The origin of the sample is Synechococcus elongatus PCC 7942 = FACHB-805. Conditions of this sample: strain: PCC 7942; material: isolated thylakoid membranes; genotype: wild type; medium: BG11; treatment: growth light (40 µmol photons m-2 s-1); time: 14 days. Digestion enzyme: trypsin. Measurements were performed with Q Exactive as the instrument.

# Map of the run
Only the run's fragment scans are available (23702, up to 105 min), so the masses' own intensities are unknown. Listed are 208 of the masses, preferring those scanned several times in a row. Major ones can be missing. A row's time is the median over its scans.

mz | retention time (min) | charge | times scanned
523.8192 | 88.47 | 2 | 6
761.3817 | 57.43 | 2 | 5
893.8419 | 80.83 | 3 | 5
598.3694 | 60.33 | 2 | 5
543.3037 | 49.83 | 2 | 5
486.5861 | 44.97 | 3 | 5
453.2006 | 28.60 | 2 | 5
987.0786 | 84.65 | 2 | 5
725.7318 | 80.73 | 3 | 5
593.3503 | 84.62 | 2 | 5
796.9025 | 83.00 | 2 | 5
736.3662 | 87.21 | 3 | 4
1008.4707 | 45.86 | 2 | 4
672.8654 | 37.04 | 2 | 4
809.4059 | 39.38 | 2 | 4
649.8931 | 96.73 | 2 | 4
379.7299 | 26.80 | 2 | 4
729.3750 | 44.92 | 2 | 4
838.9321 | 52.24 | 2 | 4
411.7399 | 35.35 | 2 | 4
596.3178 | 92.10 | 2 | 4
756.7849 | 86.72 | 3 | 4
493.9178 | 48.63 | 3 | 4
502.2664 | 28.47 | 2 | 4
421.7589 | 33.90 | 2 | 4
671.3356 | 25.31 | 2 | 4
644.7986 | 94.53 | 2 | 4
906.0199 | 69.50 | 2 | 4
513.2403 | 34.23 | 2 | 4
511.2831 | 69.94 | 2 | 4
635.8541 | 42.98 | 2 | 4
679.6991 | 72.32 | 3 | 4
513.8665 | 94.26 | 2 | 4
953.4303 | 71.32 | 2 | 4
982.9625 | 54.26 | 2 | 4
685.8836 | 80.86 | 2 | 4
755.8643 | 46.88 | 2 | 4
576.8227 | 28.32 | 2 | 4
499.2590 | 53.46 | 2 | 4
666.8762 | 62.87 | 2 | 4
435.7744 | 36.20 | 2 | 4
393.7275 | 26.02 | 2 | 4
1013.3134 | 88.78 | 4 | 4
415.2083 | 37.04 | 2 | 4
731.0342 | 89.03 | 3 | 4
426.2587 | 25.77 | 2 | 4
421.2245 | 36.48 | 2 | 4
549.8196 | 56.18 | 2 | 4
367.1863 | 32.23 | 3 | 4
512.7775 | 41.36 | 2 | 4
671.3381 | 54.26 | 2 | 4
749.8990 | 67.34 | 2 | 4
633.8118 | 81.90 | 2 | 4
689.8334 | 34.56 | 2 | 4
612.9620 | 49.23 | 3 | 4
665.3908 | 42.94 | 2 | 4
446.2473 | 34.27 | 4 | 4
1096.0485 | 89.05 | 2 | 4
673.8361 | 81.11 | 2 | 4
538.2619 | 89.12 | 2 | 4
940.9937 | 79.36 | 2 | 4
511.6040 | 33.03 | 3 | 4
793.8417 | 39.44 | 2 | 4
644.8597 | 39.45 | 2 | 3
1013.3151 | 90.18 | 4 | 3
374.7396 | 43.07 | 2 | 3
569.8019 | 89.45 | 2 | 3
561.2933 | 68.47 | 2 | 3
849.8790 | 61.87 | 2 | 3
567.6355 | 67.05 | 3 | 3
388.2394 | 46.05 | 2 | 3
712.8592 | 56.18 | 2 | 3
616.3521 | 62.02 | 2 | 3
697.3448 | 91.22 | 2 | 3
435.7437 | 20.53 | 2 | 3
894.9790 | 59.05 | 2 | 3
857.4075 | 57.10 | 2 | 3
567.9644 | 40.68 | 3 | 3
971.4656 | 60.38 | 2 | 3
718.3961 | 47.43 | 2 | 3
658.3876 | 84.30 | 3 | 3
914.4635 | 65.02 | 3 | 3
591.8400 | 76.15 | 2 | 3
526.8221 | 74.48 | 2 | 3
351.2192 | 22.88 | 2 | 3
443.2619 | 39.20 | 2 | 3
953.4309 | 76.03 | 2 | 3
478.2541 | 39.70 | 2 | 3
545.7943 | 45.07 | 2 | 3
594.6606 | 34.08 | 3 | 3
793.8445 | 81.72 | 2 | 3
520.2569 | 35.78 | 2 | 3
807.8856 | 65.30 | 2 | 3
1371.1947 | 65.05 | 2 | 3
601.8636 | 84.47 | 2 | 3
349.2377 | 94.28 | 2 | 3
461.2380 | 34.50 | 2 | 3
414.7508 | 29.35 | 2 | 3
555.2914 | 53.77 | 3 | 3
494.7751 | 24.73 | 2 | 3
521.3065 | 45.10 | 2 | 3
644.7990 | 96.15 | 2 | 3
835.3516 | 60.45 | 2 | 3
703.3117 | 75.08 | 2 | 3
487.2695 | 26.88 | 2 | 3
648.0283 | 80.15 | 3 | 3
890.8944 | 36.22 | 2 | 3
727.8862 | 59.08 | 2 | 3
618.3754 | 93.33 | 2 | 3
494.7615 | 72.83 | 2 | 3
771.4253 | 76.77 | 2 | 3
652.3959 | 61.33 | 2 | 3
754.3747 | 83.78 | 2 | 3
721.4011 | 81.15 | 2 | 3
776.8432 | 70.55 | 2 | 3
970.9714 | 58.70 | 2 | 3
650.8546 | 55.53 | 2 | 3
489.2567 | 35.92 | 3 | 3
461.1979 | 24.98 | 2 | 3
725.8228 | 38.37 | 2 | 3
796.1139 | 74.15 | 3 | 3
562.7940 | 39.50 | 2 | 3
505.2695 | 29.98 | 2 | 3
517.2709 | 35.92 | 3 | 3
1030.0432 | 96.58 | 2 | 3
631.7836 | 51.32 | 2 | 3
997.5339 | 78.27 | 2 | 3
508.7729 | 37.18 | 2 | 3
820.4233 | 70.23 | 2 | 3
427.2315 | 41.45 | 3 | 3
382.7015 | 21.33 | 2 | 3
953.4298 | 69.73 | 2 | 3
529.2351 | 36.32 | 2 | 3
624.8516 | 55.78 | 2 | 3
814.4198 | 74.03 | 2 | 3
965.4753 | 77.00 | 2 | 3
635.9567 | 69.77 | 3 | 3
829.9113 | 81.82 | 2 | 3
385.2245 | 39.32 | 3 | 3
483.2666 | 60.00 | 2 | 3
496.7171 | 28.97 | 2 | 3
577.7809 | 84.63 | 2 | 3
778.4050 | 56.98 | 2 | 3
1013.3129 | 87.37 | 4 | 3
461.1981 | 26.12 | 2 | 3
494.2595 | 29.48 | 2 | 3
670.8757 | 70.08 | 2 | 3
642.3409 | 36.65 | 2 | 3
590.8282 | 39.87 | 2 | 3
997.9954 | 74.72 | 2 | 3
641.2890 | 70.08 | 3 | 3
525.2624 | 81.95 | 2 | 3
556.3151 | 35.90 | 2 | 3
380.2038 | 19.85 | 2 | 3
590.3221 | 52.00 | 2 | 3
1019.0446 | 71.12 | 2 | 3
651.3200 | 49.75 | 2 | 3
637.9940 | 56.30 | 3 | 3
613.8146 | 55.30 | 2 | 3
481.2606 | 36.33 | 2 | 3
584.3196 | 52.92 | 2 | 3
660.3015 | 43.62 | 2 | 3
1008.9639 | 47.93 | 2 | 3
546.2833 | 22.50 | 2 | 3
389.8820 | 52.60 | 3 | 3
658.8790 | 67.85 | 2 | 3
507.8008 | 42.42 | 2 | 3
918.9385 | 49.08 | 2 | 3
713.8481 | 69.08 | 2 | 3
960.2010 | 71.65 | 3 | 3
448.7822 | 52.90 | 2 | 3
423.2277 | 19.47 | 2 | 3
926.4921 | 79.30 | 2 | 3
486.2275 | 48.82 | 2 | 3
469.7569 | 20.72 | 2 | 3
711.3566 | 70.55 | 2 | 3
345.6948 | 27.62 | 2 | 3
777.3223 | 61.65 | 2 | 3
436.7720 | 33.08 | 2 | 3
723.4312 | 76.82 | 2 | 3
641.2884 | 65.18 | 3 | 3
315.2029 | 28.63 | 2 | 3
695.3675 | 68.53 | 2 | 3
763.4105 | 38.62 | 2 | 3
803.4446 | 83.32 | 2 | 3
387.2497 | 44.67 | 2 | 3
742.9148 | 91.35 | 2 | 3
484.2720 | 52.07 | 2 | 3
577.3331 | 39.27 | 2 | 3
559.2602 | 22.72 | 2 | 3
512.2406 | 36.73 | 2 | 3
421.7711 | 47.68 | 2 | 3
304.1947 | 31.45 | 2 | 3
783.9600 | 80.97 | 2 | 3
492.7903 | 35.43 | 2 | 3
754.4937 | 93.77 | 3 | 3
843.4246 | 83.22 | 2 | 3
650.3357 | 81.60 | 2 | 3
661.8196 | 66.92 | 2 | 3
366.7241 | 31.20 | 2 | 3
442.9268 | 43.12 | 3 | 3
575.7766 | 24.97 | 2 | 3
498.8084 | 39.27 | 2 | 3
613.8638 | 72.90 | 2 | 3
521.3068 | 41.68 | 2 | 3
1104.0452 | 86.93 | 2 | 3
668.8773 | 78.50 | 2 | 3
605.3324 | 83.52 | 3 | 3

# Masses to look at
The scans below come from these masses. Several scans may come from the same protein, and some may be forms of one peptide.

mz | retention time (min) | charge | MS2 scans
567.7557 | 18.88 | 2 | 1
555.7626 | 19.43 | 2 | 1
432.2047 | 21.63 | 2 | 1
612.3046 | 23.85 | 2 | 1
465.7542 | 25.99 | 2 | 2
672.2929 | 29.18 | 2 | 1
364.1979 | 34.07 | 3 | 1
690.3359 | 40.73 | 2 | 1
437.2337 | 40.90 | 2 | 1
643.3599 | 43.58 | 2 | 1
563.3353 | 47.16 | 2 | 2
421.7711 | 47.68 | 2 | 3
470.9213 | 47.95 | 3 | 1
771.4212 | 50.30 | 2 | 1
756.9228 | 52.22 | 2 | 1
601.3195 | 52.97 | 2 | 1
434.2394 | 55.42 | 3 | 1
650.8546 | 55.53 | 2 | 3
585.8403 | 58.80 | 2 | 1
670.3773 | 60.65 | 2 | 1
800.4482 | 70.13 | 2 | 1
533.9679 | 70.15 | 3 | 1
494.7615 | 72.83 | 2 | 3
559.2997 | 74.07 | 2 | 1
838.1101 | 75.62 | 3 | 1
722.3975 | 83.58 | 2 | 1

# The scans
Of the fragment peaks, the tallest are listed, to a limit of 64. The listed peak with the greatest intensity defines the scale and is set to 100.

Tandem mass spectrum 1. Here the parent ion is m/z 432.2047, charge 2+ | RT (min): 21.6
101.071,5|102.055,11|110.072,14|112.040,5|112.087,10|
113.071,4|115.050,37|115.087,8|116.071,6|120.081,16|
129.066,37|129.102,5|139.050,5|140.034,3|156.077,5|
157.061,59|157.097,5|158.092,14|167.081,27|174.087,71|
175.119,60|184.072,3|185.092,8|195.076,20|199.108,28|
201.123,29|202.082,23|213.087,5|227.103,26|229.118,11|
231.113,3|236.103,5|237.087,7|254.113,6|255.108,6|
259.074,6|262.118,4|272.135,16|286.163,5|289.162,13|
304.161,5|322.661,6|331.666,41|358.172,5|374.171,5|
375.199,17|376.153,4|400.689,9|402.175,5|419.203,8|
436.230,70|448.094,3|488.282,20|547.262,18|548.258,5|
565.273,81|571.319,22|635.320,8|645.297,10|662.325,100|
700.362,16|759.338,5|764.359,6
First choice: NSPEFNR
ID confidence: 0.99
From: DhnA (SEB0018, Q935X8)
Fragment ions: Imm-E 102.06, Imm-R-NH3 112.09, Imm-F 120.08, int. SP-CO 157.10, y1-NH3 158.09, int. SP-H2O 167.08, a2 174.09, y1 175.12, b2-H2O 184.07, int. SP 185.09, int. PE-CO 199.11, b2 202.08, int. PE 227.10, int. FN 262.12, y2-NH3 272.14, y2 289.16, y5-H2O²⁺ 322.66, y5²⁺ 331.67, int. PEF 374.17, y3-NH3 419.20, y3 436.23, y4-H2O 547.26, y4 565.27, y5-NH3 645.30, y5 662.33

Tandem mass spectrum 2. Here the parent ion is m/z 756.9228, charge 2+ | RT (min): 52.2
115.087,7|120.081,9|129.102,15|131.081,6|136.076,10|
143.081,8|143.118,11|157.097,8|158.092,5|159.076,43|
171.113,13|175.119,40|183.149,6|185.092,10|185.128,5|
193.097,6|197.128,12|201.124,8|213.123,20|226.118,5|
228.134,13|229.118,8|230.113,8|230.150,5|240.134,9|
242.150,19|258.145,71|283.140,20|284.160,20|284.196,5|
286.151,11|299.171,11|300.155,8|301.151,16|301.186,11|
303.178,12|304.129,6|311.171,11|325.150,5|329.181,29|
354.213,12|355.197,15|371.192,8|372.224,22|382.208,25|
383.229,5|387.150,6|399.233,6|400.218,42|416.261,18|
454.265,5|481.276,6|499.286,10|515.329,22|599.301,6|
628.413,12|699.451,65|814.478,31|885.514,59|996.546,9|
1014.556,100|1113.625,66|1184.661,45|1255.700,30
First choice: TGVAAVEADAIVLQR
ID confidence: 0.99
From: DhnA (SEB0018, Q935X8)
Fragment ions: int. AA-CO 115.09, int. GV-CO 129.10, a2 131.08, int. AA 143.08, int. VA-CO 143.12, int. GV 157.10, y1-NH3 158.09, b2 159.08, int. VA 171.11, y1 175.12, int. AI 185.13, int. VE-CO 201.12, int. GVA 228.13, int. VE 229.12, a3 230.15, b3-H2O 240.13, int. LQ 242.15, b3 258.15, int. AIV 284.20, y2-NH3 286.15, int. GVAA 299.17, int. AVE 300.16, a4 301.19, y2 303.18, b4-H2O 311.17, b4 329.18, int. AAVE 371.19, a5 372.22, b5-H2O 382.21, int. EADA 387.15, y3-NH3 399.23, b5 400.22, y3 416.26, b6-H2O 481.28, b6 499.29, y4 515.33, y5 628.41, y6 699.45, y7 814.48, y8 885.51, y9-H2O 996.55, y9 1014.56, y10 1113.63, y11 1184.66, y12 1255.70

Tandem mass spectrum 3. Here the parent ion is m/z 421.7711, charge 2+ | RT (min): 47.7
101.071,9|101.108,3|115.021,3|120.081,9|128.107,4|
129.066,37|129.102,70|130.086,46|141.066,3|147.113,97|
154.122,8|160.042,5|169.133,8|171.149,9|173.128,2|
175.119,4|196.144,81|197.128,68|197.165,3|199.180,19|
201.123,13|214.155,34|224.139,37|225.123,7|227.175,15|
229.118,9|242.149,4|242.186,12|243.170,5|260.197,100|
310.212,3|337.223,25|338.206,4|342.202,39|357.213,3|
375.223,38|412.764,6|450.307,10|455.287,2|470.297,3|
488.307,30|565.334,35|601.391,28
First choice: QILLDLK
ID confidence: 0.99
From: DhnA (SEB0018, Q935X8)
Fragment ions: a1 101.07, Imm-K 101.11, y1-H2O 129.10, y1-NH3 130.09, y1 147.11, int. IL-CO 199.18, int. LD-CO 201.12, a2 214.16, b2-H2O 224.14, b2-NH3 225.12, int. IL 227.18, int. LD 229.12, b2 242.15, y2-H2O 242.19, y2-NH3 243.17, y2 260.20, b3-H2O 337.22, b3-NH3 338.21, int. LLD 342.20, y3-H2O 357.21, y3 375.22, precursor-H2O²⁺ 412.76, b4-H2O 450.31, int. ILLD 455.29, y4-H2O 470.30, y4 488.31, b5-H2O 565.33, y5 601.39

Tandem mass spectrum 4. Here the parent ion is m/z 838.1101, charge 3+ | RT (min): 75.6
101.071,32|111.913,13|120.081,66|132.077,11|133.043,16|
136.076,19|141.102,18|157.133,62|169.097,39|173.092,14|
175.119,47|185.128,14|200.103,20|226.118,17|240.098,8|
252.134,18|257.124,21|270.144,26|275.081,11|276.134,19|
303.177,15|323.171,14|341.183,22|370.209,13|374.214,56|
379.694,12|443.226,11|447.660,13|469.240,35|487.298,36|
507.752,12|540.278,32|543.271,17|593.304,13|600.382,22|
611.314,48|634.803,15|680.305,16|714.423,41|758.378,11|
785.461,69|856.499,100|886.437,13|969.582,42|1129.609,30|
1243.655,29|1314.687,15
First choice: AIPATAQAAFQQANC[+57.0215]LAANLIAQR
ID confidence: 0.99
From: DhnA (SEB0018, Q935X8)
Fragment ions: Imm-Q 101.07, Imm-F 120.08, Imm-C(cam) 133.04, int. PA-CO 141.10, a2 157.13, int. PA 169.10, int. AT 173.09, y1 175.12, b2 185.13, int. AQ 200.10, int. PAT-H2O 252.13, int. QQ 257.12, int. PAT 270.14, int. NC[+57.0215] 275.08, int. FQ 276.13, y2 303.18, int. PATA 341.18, int. LAAN 370.21, y3 374.21, int. PATAQ 469.24, y4 487.30, int. PATAQA 540.28, y5 600.38, y6 714.42, y7 785.46, y8 856.50, y9 969.58, y10 1129.61, y11 1243.66, y12 1314.69

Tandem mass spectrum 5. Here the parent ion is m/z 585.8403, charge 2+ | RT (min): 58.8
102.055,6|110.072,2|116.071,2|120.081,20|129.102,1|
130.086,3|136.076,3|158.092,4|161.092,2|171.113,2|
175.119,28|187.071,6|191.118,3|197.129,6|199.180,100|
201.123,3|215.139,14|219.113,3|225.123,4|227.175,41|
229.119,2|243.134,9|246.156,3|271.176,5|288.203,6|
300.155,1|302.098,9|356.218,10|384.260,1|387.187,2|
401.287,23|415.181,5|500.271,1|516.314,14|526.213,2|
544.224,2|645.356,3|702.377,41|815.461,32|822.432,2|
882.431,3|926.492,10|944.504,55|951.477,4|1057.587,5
First choice: LIELGEDILR
ID confidence: 0.99
From: DhnA (SEB0018, Q935X8)
Fragment ions: Imm-E 102.06, y1-NH3 158.09, int. LG 171.11, y1 175.12, int. GE 187.07, a2 199.18, int. DI-CO 201.12, int. IE-CO 215.14, int. IE-H2O 225.12, b2 227.18, int. DI 229.12, int. IE 243.13, y2-NH3 271.18, y2 288.20, int. ELG 300.16, int. GED 302.10, b3 356.22, y3-NH3 384.26, y3 401.29, int. LGED 415.18, y4 516.31, y5 645.36, y6 702.38, y7 815.46, y8-H2O 926.49, y8 944.50, y9 1057.59

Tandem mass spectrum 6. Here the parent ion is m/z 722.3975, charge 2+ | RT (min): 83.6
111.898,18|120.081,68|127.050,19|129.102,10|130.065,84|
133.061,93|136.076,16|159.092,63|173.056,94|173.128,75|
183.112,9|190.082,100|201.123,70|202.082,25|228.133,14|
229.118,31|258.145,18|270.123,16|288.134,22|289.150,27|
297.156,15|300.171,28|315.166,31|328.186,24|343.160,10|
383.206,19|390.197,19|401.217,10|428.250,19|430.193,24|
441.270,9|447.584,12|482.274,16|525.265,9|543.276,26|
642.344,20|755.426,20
First choice: LSNIDLVLWTVGN
ID confidence: 0.98
From: DhnA (SEB0018, Q935X8)
Fragment ions: y1 133.06, Imm-W 159.09, y2-NH3 173.06, a2 173.13, b2-H2O 183.11, y2 190.08, b2 201.12, int. SN 202.08, int. NI 228.13, int. ID 229.12, int. TVG 258.15, int. WT-H2O 270.12, int. WT 288.13, y3 289.15, b3-H2O 297.16, int. LW 300.17, b3 315.17, int. DLV 328.19, int. NID 343.16, int. LWT-H2O 383.21, y4 390.20, int. LWT 401.22, b4 428.25, int. SNID 430.19, int. IDLV 441.27, b5-H2O 525.27, b5 543.28, b7 755.43

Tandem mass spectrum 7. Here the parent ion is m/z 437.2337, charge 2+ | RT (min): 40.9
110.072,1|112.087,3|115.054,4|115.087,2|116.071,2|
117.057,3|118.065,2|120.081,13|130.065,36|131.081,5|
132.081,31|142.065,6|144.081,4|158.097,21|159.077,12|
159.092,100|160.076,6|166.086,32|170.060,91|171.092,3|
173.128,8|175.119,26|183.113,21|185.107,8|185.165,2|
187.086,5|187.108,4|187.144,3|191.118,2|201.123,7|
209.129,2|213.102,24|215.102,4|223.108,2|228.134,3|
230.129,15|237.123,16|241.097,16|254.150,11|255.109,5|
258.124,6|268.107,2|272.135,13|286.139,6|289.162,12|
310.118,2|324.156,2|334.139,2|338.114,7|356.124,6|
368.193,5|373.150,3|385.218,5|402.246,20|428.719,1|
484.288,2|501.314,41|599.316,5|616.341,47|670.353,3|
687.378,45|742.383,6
First choice: WADVLNR
ID confidence: 0.99
From: Photosystem II protein D1 1 (psbA1, P04996) (or a close relative)
Fragment ions: Imm-R-NH3 112.09, Imm-W 159.09, y1 175.12, int. DV-CO 187.11, int. DV 215.10, int. LN 228.13, a2 230.13, b2 258.12, y2-NH3 272.14, int. ADV 286.14, y2 289.16, b3 373.15, y3-NH3 385.22, y3 402.25, precursor-NH3²⁺ 428.72, y4-NH3 484.29, y4 501.31, y5-NH3 599.32, y5 616.34, y6-NH3 670.35, y6 687.38

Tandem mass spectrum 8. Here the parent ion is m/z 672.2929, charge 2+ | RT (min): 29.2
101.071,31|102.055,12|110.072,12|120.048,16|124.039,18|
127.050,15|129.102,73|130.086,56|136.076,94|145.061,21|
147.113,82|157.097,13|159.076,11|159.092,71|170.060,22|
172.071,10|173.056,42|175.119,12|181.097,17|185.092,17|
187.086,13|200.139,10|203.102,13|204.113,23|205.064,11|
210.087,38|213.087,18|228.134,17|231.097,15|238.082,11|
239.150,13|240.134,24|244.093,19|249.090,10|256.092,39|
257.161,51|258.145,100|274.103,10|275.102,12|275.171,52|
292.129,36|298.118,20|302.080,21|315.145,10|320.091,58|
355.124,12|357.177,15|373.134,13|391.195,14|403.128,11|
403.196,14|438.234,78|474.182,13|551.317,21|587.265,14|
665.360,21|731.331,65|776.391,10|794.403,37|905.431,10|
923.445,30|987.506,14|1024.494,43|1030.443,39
First choice: no peptide assigned

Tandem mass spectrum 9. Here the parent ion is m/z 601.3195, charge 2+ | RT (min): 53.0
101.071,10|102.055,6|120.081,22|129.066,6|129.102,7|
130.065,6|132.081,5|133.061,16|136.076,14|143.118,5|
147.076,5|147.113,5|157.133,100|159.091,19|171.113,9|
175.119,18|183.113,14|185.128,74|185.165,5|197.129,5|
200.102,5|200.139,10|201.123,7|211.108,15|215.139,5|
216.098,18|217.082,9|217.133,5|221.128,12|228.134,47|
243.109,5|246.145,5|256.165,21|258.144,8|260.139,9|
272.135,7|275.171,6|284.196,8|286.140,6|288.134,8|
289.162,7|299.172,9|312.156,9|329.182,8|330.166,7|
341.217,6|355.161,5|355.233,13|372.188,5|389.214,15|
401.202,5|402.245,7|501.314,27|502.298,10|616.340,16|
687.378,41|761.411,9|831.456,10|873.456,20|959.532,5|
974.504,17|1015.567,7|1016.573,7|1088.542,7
Against scan 7, this peptide measures about 328.17 Da heavier. The peaks in common include scan 7's y1, y2, y3, y4, y5 and y6.
First choice: INTWADVLNR
ID confidence: 0.99
From: Photosystem II protein D1 1 (psbA1, P04996) (or a close relative)
Fragment ions: Imm-W 159.09, y1 175.12, a2 200.14, b2-NH3 211.11, b2 228.13, y2-NH3 272.14, int. ADV 286.14, y2 289.16, b3-NH3 312.16, b3 329.18, y3 402.25, y4 501.31, y5 616.34, y6 687.38, y7 873.46, y8 974.50, y9 1088.54

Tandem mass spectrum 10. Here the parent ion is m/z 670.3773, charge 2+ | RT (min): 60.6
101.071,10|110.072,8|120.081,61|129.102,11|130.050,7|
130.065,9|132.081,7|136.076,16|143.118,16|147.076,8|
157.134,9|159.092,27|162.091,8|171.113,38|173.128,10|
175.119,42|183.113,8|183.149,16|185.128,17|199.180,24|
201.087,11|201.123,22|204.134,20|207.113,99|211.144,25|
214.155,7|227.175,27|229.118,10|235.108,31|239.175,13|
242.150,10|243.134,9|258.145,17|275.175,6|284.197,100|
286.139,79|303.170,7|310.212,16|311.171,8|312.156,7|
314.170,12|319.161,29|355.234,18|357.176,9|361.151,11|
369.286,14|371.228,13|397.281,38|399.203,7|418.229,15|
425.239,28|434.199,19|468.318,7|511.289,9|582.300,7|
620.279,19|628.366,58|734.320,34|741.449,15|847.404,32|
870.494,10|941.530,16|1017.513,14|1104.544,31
First choice: LGDLAELPLVDGK
ID confidence: 0.99
From: DhnA (SEB0018, Q935X8)
Fragment ions: y1-H2O 129.10, a2 143.12, b2 171.11, y2 204.13, a3 258.15, b3 286.14, int. PLV 310.21, int. LAE 314.17, y3 319.16, int. GDLA 357.18, y7²⁺ 371.23, y4 418.23, int. PLVD 425.24, y6 628.37, y7 741.45, y8 870.49, y9 941.53

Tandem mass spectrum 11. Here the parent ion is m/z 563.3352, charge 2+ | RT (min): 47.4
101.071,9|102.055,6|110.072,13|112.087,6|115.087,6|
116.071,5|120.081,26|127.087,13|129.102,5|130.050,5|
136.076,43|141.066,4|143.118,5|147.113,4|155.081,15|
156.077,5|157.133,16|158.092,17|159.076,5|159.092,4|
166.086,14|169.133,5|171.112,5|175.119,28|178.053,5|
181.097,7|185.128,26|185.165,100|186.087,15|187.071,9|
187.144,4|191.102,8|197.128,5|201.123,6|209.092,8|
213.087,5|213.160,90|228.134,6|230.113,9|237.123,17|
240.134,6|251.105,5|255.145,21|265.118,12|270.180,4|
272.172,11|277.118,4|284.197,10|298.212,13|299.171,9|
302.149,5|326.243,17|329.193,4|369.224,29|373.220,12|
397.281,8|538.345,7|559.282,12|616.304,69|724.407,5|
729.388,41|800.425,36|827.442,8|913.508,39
First choice: LVLALGGETPR
ID confidence: 0.99
From: DhnA (SEB0018, Q935X8)
Fragment ions: Imm-E 102.06, Imm-R-NH3 112.09, int. LG-CO 143.12, int. LA-CO 157.13, y1-NH3 158.09, int. GE-CO 159.08, int. LG 171.11, y1 175.12, int. LA 185.13, a2 185.17, int. GE 187.07, b2 213.16, int. LGG 228.13, y2-NH3 255.15, y2 272.17, int. VLA 284.20, int. LAL 298.21, int. ALGG 299.17, b3 326.24, y3 373.22, b4 397.28, y5 559.28, y6 616.30, y7 729.39, y8 800.43, y9 913.51

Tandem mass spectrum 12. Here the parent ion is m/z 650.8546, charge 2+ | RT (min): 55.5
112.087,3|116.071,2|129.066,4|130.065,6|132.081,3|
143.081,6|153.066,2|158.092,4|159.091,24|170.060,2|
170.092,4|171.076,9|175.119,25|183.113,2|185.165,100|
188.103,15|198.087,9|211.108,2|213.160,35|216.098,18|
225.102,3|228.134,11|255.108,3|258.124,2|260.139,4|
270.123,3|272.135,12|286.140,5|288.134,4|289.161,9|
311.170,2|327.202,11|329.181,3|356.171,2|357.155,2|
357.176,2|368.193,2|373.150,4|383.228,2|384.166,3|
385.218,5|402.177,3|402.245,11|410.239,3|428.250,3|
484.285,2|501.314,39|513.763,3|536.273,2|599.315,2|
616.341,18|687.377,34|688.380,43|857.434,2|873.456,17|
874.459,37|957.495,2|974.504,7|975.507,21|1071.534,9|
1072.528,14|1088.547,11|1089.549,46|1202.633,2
Against scan 9, the neutral mass is about 99.07 Da heavier. Shared peaks include that scan's y2, y3, y4, y5, y6, y7, y8 and y9. Moved by the same mass: scan 9's b2 to 327.20 (b3 here), b3 to 428.25 (b4 here).
First choice: VINTWADVLNR
ID confidence: 0.99
From: Photosystem II protein D1 1 (psbA1, P04996) (or a close relative)
Fragment ions: Imm-R-NH3 112.09, y1-NH3 158.09, Imm-W 159.09, y1 175.12, a2 185.17, int. NT-CO 188.10, int. NT-H2O 198.09, b2 213.16, int. NT 216.10, int. IN 228.13, int. WA 258.12, int. TW-CO 260.14, int. TW-H2O 270.12, y2-NH3 272.14, int. ADV 286.14, int. TW 288.13, y2 289.16, int. INT-H2O 311.17, b3 327.20, int. INT 329.18, int. WAD 373.15, int. NTW-H2O 384.17, y3-NH3 385.22, int. NTW 402.18, y3 402.25, b4-H2O 410.24, b4 428.25, y4-NH3 484.29, y4 501.31, y5-NH3 599.32, y5 616.34, y6 687.38, y7 873.46, y8 974.50, y9 1088.55

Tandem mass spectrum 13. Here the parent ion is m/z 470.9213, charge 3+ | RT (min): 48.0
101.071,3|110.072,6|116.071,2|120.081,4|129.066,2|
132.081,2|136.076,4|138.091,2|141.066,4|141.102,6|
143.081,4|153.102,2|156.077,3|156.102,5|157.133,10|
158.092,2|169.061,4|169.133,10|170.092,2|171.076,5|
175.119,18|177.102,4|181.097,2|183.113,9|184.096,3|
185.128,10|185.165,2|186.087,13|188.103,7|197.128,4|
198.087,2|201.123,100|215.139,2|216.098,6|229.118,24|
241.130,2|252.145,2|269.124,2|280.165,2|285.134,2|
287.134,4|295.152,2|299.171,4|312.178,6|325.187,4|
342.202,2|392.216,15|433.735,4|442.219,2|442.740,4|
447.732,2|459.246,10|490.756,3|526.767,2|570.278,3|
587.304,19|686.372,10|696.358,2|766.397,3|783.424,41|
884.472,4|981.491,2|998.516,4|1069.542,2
First choice: DLLANTPVQFHR
ID confidence: 0.99
From: DhnA (SEB0018, Q935X8)
Fragment ions: Imm-Q 101.07, Imm-H 110.07, Imm-F 120.08, int. LA-CO 157.13, y1-NH3 158.09, int. PV-CO 169.13, y1 175.12, int. LA 185.13, int. AN 186.09, int. NT-CO 188.10, int. PV 197.13, int. NT-H2O 198.09, a2 201.12, int. NT 216.10, b2 229.12, int. ANT-H2O 269.12, int. FH 285.13, int. ANT 287.13, y2-NH3 295.15, int. LAN 299.17, y2 312.18, int. PVQ 325.19, b3 342.20, y6²⁺ 392.22, y7-H2O²⁺ 433.74, y3-NH3 442.22, y7²⁺ 442.74, y3 459.25, y8-H2O²⁺ 490.76, y9-NH3²⁺ 526.77, y4-NH3 570.28, y4 587.30, y5 686.37, y6-NH3 766.40, y6 783.42, y7 884.47, y8-NH3 981.49, y8 998.52, y9 1069.54

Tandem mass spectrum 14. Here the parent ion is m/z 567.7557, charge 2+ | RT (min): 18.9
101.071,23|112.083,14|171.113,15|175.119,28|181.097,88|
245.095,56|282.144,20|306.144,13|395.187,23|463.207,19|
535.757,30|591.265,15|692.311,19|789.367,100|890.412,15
First choice: M[+15.9949]PTPTQQC[+57.0215]R
ID confidence: 0.99
From: DhnA (SEB0018, Q935X8)
Fragment ions: Imm-Q 101.07, y1 175.12, b2-CH4SO 181.10, b2 245.10, b3-CH4SO 282.14, y6²⁺ 395.19, y3 463.21, precursor-CH4SO²⁺ 535.76, y4 591.27, y5 692.31, y6 789.37, y7 890.41

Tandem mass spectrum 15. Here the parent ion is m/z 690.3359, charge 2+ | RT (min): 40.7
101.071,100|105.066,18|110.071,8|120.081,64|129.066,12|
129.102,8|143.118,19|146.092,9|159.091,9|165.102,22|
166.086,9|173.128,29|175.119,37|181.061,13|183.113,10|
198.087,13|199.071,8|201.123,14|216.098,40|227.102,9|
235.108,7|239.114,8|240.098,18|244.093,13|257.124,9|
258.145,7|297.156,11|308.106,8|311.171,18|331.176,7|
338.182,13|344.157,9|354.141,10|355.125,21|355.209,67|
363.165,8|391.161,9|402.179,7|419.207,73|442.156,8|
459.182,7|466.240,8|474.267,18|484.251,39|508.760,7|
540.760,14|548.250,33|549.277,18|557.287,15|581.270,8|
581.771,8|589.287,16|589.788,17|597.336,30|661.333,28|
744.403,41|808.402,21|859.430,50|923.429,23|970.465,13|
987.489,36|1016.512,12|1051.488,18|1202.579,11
First choice: ISQQDFIEPM[+15.9949]R
ID confidence: 0.99
From: Trk system potassium uptake protein TrkA (Synpcc7942_1265, Q31NS4)
Fragment ions: Imm-Q 101.07, Imm-F 120.08, a2 173.13, y1 175.12, b2-H2O 183.11, b2 201.12, b3-H2O 311.17, int. SQQ 344.16, y3-CH4SO 355.21, int. QDF 391.16, y3-NH3 402.18, y3 419.21, int. SQQD 459.18, y4-CH4SO 484.25, y4 548.25, y9-H2O²⁺ 581.27, y9-H2O²⁺ isotope 581.77, y5-CH4SO 597.34, y5 661.33, y6-CH4SO 744.40, y6 808.40, y7-CH4SO 859.43, y7 923.43, y8-CH4SO 987.49, y8 1051.49, y10-CH4SO 1202.58

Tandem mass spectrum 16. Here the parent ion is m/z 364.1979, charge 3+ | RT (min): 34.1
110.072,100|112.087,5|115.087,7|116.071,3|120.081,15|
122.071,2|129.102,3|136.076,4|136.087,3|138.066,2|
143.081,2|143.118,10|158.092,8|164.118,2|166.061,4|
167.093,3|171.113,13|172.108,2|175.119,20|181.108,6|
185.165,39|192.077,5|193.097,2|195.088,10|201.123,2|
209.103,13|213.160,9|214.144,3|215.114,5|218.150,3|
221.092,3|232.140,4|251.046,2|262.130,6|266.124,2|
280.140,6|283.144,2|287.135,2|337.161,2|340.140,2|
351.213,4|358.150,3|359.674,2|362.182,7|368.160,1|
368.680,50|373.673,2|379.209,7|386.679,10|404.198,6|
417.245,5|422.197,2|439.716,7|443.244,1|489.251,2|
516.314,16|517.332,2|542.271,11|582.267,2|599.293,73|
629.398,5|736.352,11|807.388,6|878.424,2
First choice: IVAAHGYFGR
ID confidence: 0.99
From: Photosystem II protein D1 1 (psbA1, P04996) (or a close relative)
Fragment ions: Imm-H 110.07, Imm-R-NH3 112.09, int. AA-CO 115.09, Imm-F 120.08, Imm-Y 136.08, int. AA 143.08, int. VA-CO 143.12, y1-NH3 158.09, int. HG-CO 167.09, int. VA 171.11, y1 175.12, int. AH-CO 181.11, a2 185.17, int. GY-CO 193.10, int. HG 195.09, int. AH 209.10, b2 213.16, y2-NH3 215.11, int. GY 221.09, y2 232.14, int. AHG 266.12, int. AAH 280.14, int. AAHG 337.16, int. HGY 358.15, y3-NH3 362.18, int. GYF 368.16, y6²⁺ 368.68, y3 379.21, y7²⁺ 404.20, y8²⁺ 439.72, y9²⁺ 489.25, y4 542.27, y5-NH3 582.27, y5 599.29, y6 736.35, y7 807.39, y8 878.42

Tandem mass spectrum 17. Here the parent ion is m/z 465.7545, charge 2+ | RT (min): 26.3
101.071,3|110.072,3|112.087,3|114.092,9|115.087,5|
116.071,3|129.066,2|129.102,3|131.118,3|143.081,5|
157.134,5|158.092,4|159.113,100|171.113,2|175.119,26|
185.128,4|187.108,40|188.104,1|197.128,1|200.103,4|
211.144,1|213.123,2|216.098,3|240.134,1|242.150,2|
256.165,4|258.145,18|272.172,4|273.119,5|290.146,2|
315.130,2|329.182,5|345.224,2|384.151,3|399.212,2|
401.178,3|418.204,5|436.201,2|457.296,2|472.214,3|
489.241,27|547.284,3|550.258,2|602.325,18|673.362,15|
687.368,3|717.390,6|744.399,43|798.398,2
First choice: SVAAIAQDR
ID confidence: 0.99
From: Trk system potassium uptake protein TrkA (Synpcc7942_1265, Q31NS4)
Fragment ions: Imm-Q 101.07, Imm-R-NH3 112.09, int. AA-CO 115.09, int. AA 143.08, int. AI-CO 157.13, y1-NH3 158.09, a2 159.11, int. VA 171.11, y1 175.12, int. AI 185.13, b2 187.11, int. AQ 200.10, b3-H2O 240.13, int. VAA 242.15, int. AAI 256.17, b3 258.15, y2-NH3 273.12, y2 290.15, int. AQD 315.13, b4 329.18, y3-NH3 401.18, y3 418.20, y4-NH3 472.21, y4 489.24, y5 602.33, y6 673.36, y7 744.40

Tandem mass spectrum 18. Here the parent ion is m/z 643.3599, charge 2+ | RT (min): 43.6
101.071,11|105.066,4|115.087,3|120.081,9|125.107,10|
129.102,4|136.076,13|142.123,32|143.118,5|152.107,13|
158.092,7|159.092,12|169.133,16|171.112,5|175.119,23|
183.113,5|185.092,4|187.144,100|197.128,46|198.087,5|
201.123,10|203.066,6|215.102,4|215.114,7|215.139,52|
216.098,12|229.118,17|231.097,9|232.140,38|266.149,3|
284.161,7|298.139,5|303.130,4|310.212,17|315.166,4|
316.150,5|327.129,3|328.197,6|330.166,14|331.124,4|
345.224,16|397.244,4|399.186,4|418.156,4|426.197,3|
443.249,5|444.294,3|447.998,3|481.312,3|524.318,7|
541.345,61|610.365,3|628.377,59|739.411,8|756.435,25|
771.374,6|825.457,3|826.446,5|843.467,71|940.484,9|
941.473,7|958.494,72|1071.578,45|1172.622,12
First choice: LTLDSQSPVIGR
ID confidence: 0.99
From: Trk system potassium uptake protein TrkA (Synpcc7942_1265, Q31NS4)
Fragment ions: Imm-Q 101.07, int. IG-CO 143.12, y1-NH3 158.09, int. IG 171.11, y1 175.12, int. SP 185.09, a2 187.14, b2-H2O 197.13, int. SQ-H2O 198.09, int. LD-CO 201.12, int. DS 203.07, y2-NH3 215.11, b2 215.14, int. SQ 216.10, int. LD 229.12, y2 232.14, int. SPV-H2O 266.15, int. SPV 284.16, int. LDS-H2O 298.14, int. SQS 303.13, b3-H2O 310.21, int. LDS 316.15, y3-NH3 328.20, int. TLD 330.17, int. DSQ 331.12, y3 345.22, int. SPVI 397.24, int. DSQS 418.16, b4 443.25, y4 444.29, y5-NH3 524.32, y5 541.35, y6-H2O 610.37, y6 628.38, y7-NH3 739.41, y7 756.44, y8-H2O 825.46, y8-NH3 826.45, y8 843.47, y9-H2O 940.48, y9-NH3 941.47, y9 958.49, y10 1071.58, y11 1172.62

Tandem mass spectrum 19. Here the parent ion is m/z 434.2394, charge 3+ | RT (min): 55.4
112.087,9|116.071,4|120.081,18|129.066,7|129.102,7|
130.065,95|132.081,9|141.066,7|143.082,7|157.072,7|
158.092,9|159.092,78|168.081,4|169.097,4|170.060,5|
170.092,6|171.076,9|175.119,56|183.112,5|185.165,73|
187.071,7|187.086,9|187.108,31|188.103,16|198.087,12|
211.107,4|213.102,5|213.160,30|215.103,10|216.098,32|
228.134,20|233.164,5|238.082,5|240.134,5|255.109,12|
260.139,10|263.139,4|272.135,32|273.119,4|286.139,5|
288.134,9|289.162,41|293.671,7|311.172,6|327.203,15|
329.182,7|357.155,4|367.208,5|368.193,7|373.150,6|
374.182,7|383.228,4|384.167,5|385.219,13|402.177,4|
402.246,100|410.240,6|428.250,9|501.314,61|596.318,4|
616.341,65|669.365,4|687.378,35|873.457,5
The same neutral mass as scan 12, at another charge and at about the same time. Shared peaks include that scan's b4, y1, y2, y3, y4, y5, y6 and y7.
First choice: VINTWADVLNR
ID confidence: 0.99
From: Photosystem II protein D1 1 (psbA1, P04996) (or a close relative)
Fragment ions: Imm-R-NH3 112.09, y1-NH3 158.09, Imm-W 159.09, y1 175.12, a2 185.17, int. AD 187.07, int. DV-CO 187.11, int. NT-CO 188.10, int. NT-H2O 198.09, b2 213.16, int. DV 215.10, int. NT 216.10, int. IN 228.13, int. TW-CO 260.14, y2-NH3 272.14, int. ADV 286.14, int. TW 288.13, y2 289.16, int. INT-H2O 311.17, b3 327.20, int. INT 329.18, int. WAD 373.15, int. NTW-H2O 384.17, y3-NH3 385.22, int. NTW 402.18, y3 402.25, b4-H2O 410.24, b4 428.25, y4 501.31, b5-H2O 596.32, y5 616.34, y6-H2O 669.37, y6 687.38, y7 873.46

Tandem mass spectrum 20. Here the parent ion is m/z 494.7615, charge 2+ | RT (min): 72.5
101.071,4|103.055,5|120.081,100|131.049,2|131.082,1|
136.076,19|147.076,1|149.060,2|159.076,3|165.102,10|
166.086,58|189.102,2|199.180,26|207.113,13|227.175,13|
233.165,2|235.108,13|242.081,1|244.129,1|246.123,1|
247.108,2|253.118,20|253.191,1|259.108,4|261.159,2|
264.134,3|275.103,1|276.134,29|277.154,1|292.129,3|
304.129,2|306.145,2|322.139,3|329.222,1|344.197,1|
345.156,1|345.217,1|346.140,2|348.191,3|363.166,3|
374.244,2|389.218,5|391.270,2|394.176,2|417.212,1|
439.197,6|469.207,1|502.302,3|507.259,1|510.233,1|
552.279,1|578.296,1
First choice: LIFQYASF
ID confidence: 0.95
From: Photosystem II protein D1 1 (psbA1, P04996) (or a close relative)
Fragment ions: Imm-Q 101.07, Imm-F 120.08, int. AS-CO 131.08, Imm-Y 136.08, int. AS 159.08, y1 166.09, a2 199.18, b2 227.18, int. IF-CO 233.17, y2-H2O 235.11, y2 253.12, int. IF 261.16, int. QY-CO 264.13, int. FQ 276.13, int. QY 292.13, int. YAS-H2O 304.13, y3-H2O 306.15, int. YAS 322.14, int. QYA 363.17, b3 374.24, int. IFQ 389.22, int. FQY 439.20, y4-H2O 469.21, b4 502.30, int. FQYA 510.23, int. IFQY 552.28

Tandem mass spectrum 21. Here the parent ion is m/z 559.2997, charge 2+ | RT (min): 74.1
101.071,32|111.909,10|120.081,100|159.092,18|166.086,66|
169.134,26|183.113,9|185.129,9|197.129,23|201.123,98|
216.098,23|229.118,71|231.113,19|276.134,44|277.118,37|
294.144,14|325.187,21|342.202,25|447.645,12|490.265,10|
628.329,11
Against scan 13, this peptide measures about 293.16 Da lighter. The peaks in common include scan 13's b2 and b3. Moved by the same mass: scan 13's y3 to 166.09 (y1 here), y4 to 294.14 (y2 here), y6 to 490.27 (y4 here).
First choice: DLLANTPVQF
ID confidence: 0.99
From: DhnA (SEB0018, Q935X8)
Fragment ions: Imm-Q 101.07, Imm-F 120.08, y1 166.09, int. PV-CO 169.13, int. LA 185.13, int. PV 197.13, a2 201.12, int. NT 216.10, b2 229.12, y2-H2O 276.13, y2-NH3 277.12, y2 294.14, int. PVQ 325.19, b3 342.20, y4 490.27, b6 628.33

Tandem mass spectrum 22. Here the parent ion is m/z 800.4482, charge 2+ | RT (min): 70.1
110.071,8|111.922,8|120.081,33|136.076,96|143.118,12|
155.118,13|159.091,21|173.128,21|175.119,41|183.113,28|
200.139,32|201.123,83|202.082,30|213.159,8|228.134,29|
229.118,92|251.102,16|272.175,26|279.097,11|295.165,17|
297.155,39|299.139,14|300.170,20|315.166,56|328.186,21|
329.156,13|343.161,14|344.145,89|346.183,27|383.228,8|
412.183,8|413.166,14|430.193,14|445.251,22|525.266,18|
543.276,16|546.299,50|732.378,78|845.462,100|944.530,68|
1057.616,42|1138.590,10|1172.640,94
Compared with scan 6, the neutral mass is about 156.10 Da heavier. Shared peaks include scan 6's b2, b3 and b5. Shifted by that mass: scan 6's y2 to 346.18 (y3 here), y3 to 445.25 (y4 here), y4 to 546.30 (y5 here).
First choice: LSNIDLVLWTVGNR
ID confidence: 0.99
From: DhnA (SEB0018, Q935X8)
Fragment ions: Imm-W 159.09, a2 173.13, y1 175.12, b2-H2O 183.11, int. NI-CO 200.14, b2 201.12, int. SN 202.08, int. LV 213.16, int. NI 228.13, int. ID 229.12, int. LW-CO 272.18, b3-H2O 297.16, int. LW 300.17, b3 315.17, int. DLV 328.19, y3-NH3 329.16, int. NID 343.16, y3 346.18, int. SNID 430.19, y4 445.25, b5-H2O 525.27, b5 543.28, y5 546.30, y6 732.38, y7 845.46, y8 944.53, y9 1057.62, y10 1172.64

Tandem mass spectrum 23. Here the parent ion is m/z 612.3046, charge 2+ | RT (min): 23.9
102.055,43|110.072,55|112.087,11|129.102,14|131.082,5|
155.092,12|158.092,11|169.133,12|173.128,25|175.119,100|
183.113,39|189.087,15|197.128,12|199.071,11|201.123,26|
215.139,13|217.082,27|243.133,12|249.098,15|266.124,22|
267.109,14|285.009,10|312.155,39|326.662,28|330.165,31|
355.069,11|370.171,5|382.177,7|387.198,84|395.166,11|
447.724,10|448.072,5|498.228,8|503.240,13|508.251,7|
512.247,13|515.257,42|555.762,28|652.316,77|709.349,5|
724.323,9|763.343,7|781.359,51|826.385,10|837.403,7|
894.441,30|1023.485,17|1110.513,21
First choice: LSELEHQPDR
ID confidence: 0.99
From: DhnA (SEB0018, Q935X8)
Fragment ions: Imm-E 102.06, Imm-H 110.07, Imm-R-NH3 112.09, y1-NH3 158.09, a2 173.13, y1 175.12, b2-H2O 183.11, int. SE-CO 189.09, int. SE-H2O 199.07, b2 201.12, int. EL-CO 215.14, int. SE 217.08, int. EL 243.13, int. EH-H2O 249.10, int. HQ 266.12, int. EH 267.11, b3-H2O 312.16, y5²⁺ 326.66, b3 330.17, y3-NH3 370.17, y6-H2O²⁺ 382.18, y3 387.20, int. EHQ 395.17, y7²⁺ 447.72, y4-NH3 498.23, y8-H2O²⁺ 503.24, int. LEHQ 508.25, y8²⁺ 512.25, y4 515.26, y9²⁺ 555.76, y5 652.32, b6 709.35, y6-H2O 763.34, y6 781.36, b7 837.40, y7 894.44, y8 1023.49, y9 1110.51

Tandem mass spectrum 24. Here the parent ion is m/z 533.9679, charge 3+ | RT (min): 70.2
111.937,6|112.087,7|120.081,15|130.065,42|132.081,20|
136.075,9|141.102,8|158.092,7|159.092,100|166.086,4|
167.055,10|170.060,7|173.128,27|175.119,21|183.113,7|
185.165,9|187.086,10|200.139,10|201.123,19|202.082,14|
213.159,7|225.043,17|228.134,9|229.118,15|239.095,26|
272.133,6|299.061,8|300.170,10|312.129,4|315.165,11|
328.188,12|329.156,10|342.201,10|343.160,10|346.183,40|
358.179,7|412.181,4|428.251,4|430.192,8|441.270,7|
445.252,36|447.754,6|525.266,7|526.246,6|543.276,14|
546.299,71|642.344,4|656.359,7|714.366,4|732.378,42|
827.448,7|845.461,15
Same neutral mass as scan 22, in a different charge state and at about the same time. Shared peaks include scan 22's b3, b5, y1, y3, y4, y5, y6 and y7.
First choice: LSNIDLVLWTVGNR
ID confidence: 0.99
From: DhnA (SEB0018, Q935X8)
Fragment ions: Imm-R-NH3 112.09, y1-NH3 158.09, Imm-W 159.09, a2 173.13, y1 175.12, b2-H2O 183.11, int. LV-CO 185.17, int. NI-CO 200.14, b2 201.12, int. SN 202.08, int. LV 213.16, int. NI 228.13, int. ID 229.12, y2-NH3 272.13, int. LW 300.17, b3 315.17, int. DLV 328.19, y3-NH3 329.16, int. IDL 342.20, int. NID 343.16, y3 346.18, y6-NH3²⁺ 358.18, b4 428.25, int. SNID 430.19, int. IDLV 441.27, y4 445.25, b5-H2O 525.27, b5-NH3 526.25, b5 543.28, y5 546.30, b6 656.36, y6-H2O 714.37, y6 732.38, y7-H2O 827.45, y7 845.46

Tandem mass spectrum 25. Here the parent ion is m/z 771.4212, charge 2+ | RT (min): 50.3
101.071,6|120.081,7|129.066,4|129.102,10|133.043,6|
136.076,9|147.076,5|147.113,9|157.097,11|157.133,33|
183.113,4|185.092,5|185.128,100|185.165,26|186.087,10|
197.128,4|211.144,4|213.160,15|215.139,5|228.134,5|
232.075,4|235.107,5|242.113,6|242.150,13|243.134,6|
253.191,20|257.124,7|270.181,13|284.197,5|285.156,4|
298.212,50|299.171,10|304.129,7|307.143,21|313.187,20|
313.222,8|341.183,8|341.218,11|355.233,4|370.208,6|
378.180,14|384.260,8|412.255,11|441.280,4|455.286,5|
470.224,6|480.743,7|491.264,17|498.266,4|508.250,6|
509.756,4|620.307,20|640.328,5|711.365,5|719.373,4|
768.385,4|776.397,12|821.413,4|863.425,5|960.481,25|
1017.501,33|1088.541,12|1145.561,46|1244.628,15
First choice: IAIVGAGPSGVELAC[+57.0215]K
ID confidence: 0.99
From: DhnA (SEB0018, Q935X8)
Fragment ions: int. GA-CO 101.07, int. GA 129.07, y1-H2O 129.10, Imm-C(cam) 133.04, y1 147.11, int. VG 157.10, a2 157.13, int. PS 185.09, b2 185.13, int. IV-CO 185.17, int. GAG 186.09, int. IV 213.16, int. EL-CO 215.14, int. VGA 228.13, int. AC[+57.0215] 232.08, int. GPS 242.11, int. EL 243.13, int. IVG 270.18, int. AIV 284.20, int. VGAG 285.16, b3 298.21, y2 307.14, int. PSGV 341.18, int. AIVG 341.22, y3 378.18, int. PSGVE 470.22, y9²⁺ 480.74, y4 491.26, y5 620.31, y6 719.37, y7 776.40, y8 863.43, y9 960.48, y10 1017.50, y11 1088.54, y12 1145.56, y13 1244.63

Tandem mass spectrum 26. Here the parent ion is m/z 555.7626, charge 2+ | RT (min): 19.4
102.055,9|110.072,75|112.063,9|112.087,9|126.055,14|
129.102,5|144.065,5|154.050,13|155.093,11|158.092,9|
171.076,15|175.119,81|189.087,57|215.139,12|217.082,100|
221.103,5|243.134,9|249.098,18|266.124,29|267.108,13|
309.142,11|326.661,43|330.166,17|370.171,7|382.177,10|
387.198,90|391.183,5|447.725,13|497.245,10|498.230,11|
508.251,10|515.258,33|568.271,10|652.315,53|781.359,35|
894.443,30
Against scan 23, this peptide measures about 113.08 Da lighter. Shared peaks include that scan's y1, y3, y4, y5, y5²⁺, y6, y7 and y7²⁺. Shifted by that mass: that scan's b3 to 217.08 (b2 here).
First choice: SELEHQPDR
ID confidence: 0.99
From: DhnA (SEB0018, Q935X8)
Fragment ions: Imm-E 102.06, Imm-H 110.07, Imm-R-NH3 112.09, y1-NH3 158.09, y1 175.12, a2 189.09, int. EL-CO 215.14, b2 217.08, int. EL 243.13, int. EH-H2O 249.10, int. HQ 266.12, int. EH 267.11, y5²⁺ 326.66, b3 330.17, y3-NH3 370.17, y6-H2O²⁺ 382.18, y3 387.20, y6²⁺ 391.18, y7²⁺ 447.73, y4-H2O 497.25, y4-NH3 498.23, int. LEHQ 508.25, y4 515.26, y5 652.32, y6 781.36, y7 894.44

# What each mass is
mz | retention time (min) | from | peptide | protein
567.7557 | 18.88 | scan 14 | M[+15.9949]PTPTQQC[+57.0215]R | DhnA (Q935X8)
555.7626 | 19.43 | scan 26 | SELEHQPDR | DhnA (Q935X8)
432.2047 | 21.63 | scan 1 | NSPEFNR | DhnA (Q935X8)
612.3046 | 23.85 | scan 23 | LSELEHQPDR | DhnA (Q935X8)
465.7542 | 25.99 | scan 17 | SVAAIAQDR | Trk system potassium uptake protein TrkA (Q31NS4)
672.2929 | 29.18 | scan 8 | unlabelled | -
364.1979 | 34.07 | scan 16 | IVAAHGYFGR | psbA1 (or a close relative)
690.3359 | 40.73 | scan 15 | ISQQDFIEPM[+15.9949]R | Trk system potassium uptake protein TrkA (Q31NS4)
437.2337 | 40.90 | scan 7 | WADVLNR | psbA1 (or a close relative)
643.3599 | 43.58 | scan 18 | LTLDSQSPVIGR | Trk system potassium uptake protein TrkA (Q31NS4)
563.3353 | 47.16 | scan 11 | LVLALGGETPR | DhnA (Q935X8)
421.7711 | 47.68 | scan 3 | QILLDLK | DhnA (Q935X8)
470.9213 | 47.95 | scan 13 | DLLANTPVQFHR | DhnA (Q935X8)
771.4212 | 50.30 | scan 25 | IAIVGAGPSGVELAC[+57.0215]K | DhnA (Q935X8)
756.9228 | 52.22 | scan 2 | TGVAAVEADAIVLQR | DhnA (Q935X8)
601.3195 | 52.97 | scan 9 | INTWADVLNR | psbA1 (or a close relative)
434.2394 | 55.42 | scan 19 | VINTWADVLNR | psbA1 (or a close relative)
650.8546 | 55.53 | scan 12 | VINTWADVLNR | psbA1 (or a close relative)
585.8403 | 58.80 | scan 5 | LIELGEDILR | DhnA (Q935X8)
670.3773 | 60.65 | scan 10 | LGDLAELPLVDGK | DhnA (Q935X8)
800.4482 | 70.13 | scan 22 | LSNIDLVLWTVGNR | DhnA (Q935X8)
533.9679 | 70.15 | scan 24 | LSNIDLVLWTVGNR | DhnA (Q935X8)
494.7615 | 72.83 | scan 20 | LIFQYASF | psbA1 (or a close relative)
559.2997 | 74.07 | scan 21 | DLLANTPVQF | DhnA (Q935X8)
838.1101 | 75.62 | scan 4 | AIPATAQAAFQQANC[+57.0215]LAANLIAQR | DhnA (Q935X8)
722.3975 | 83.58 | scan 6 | LSNIDLVLWTVGN | DhnA (Q935X8)

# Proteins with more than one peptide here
- Scans 1, 2, 3, 4, 5, 6, 10, 11, 13, 14, 21, 22, 23, 24, 25 and 26: 15 peptides of DhnA (SEB0018, Q935X8). These scans cover residues 71-82, 108-118, 144-153, 157-172, 185-201, 212-233, 240-253, 288-324 and 374-382 of its 398 residues.
- Scans 7, 9, 12, 16, 19 and 20: 5 peptides of Photosystem II protein D1 1 (psbA1, P04996). These scans cover residues 248-265 and 313-323 of its 360 residues. Each could also come from a close relative.
- Scans 15, 17 and 18: 3 peptides of Trk system potassium uptake protein TrkA (Synpcc7942_1265, Q31NS4). These scans cover residues 98-108 and 151-171 of its 237 residues.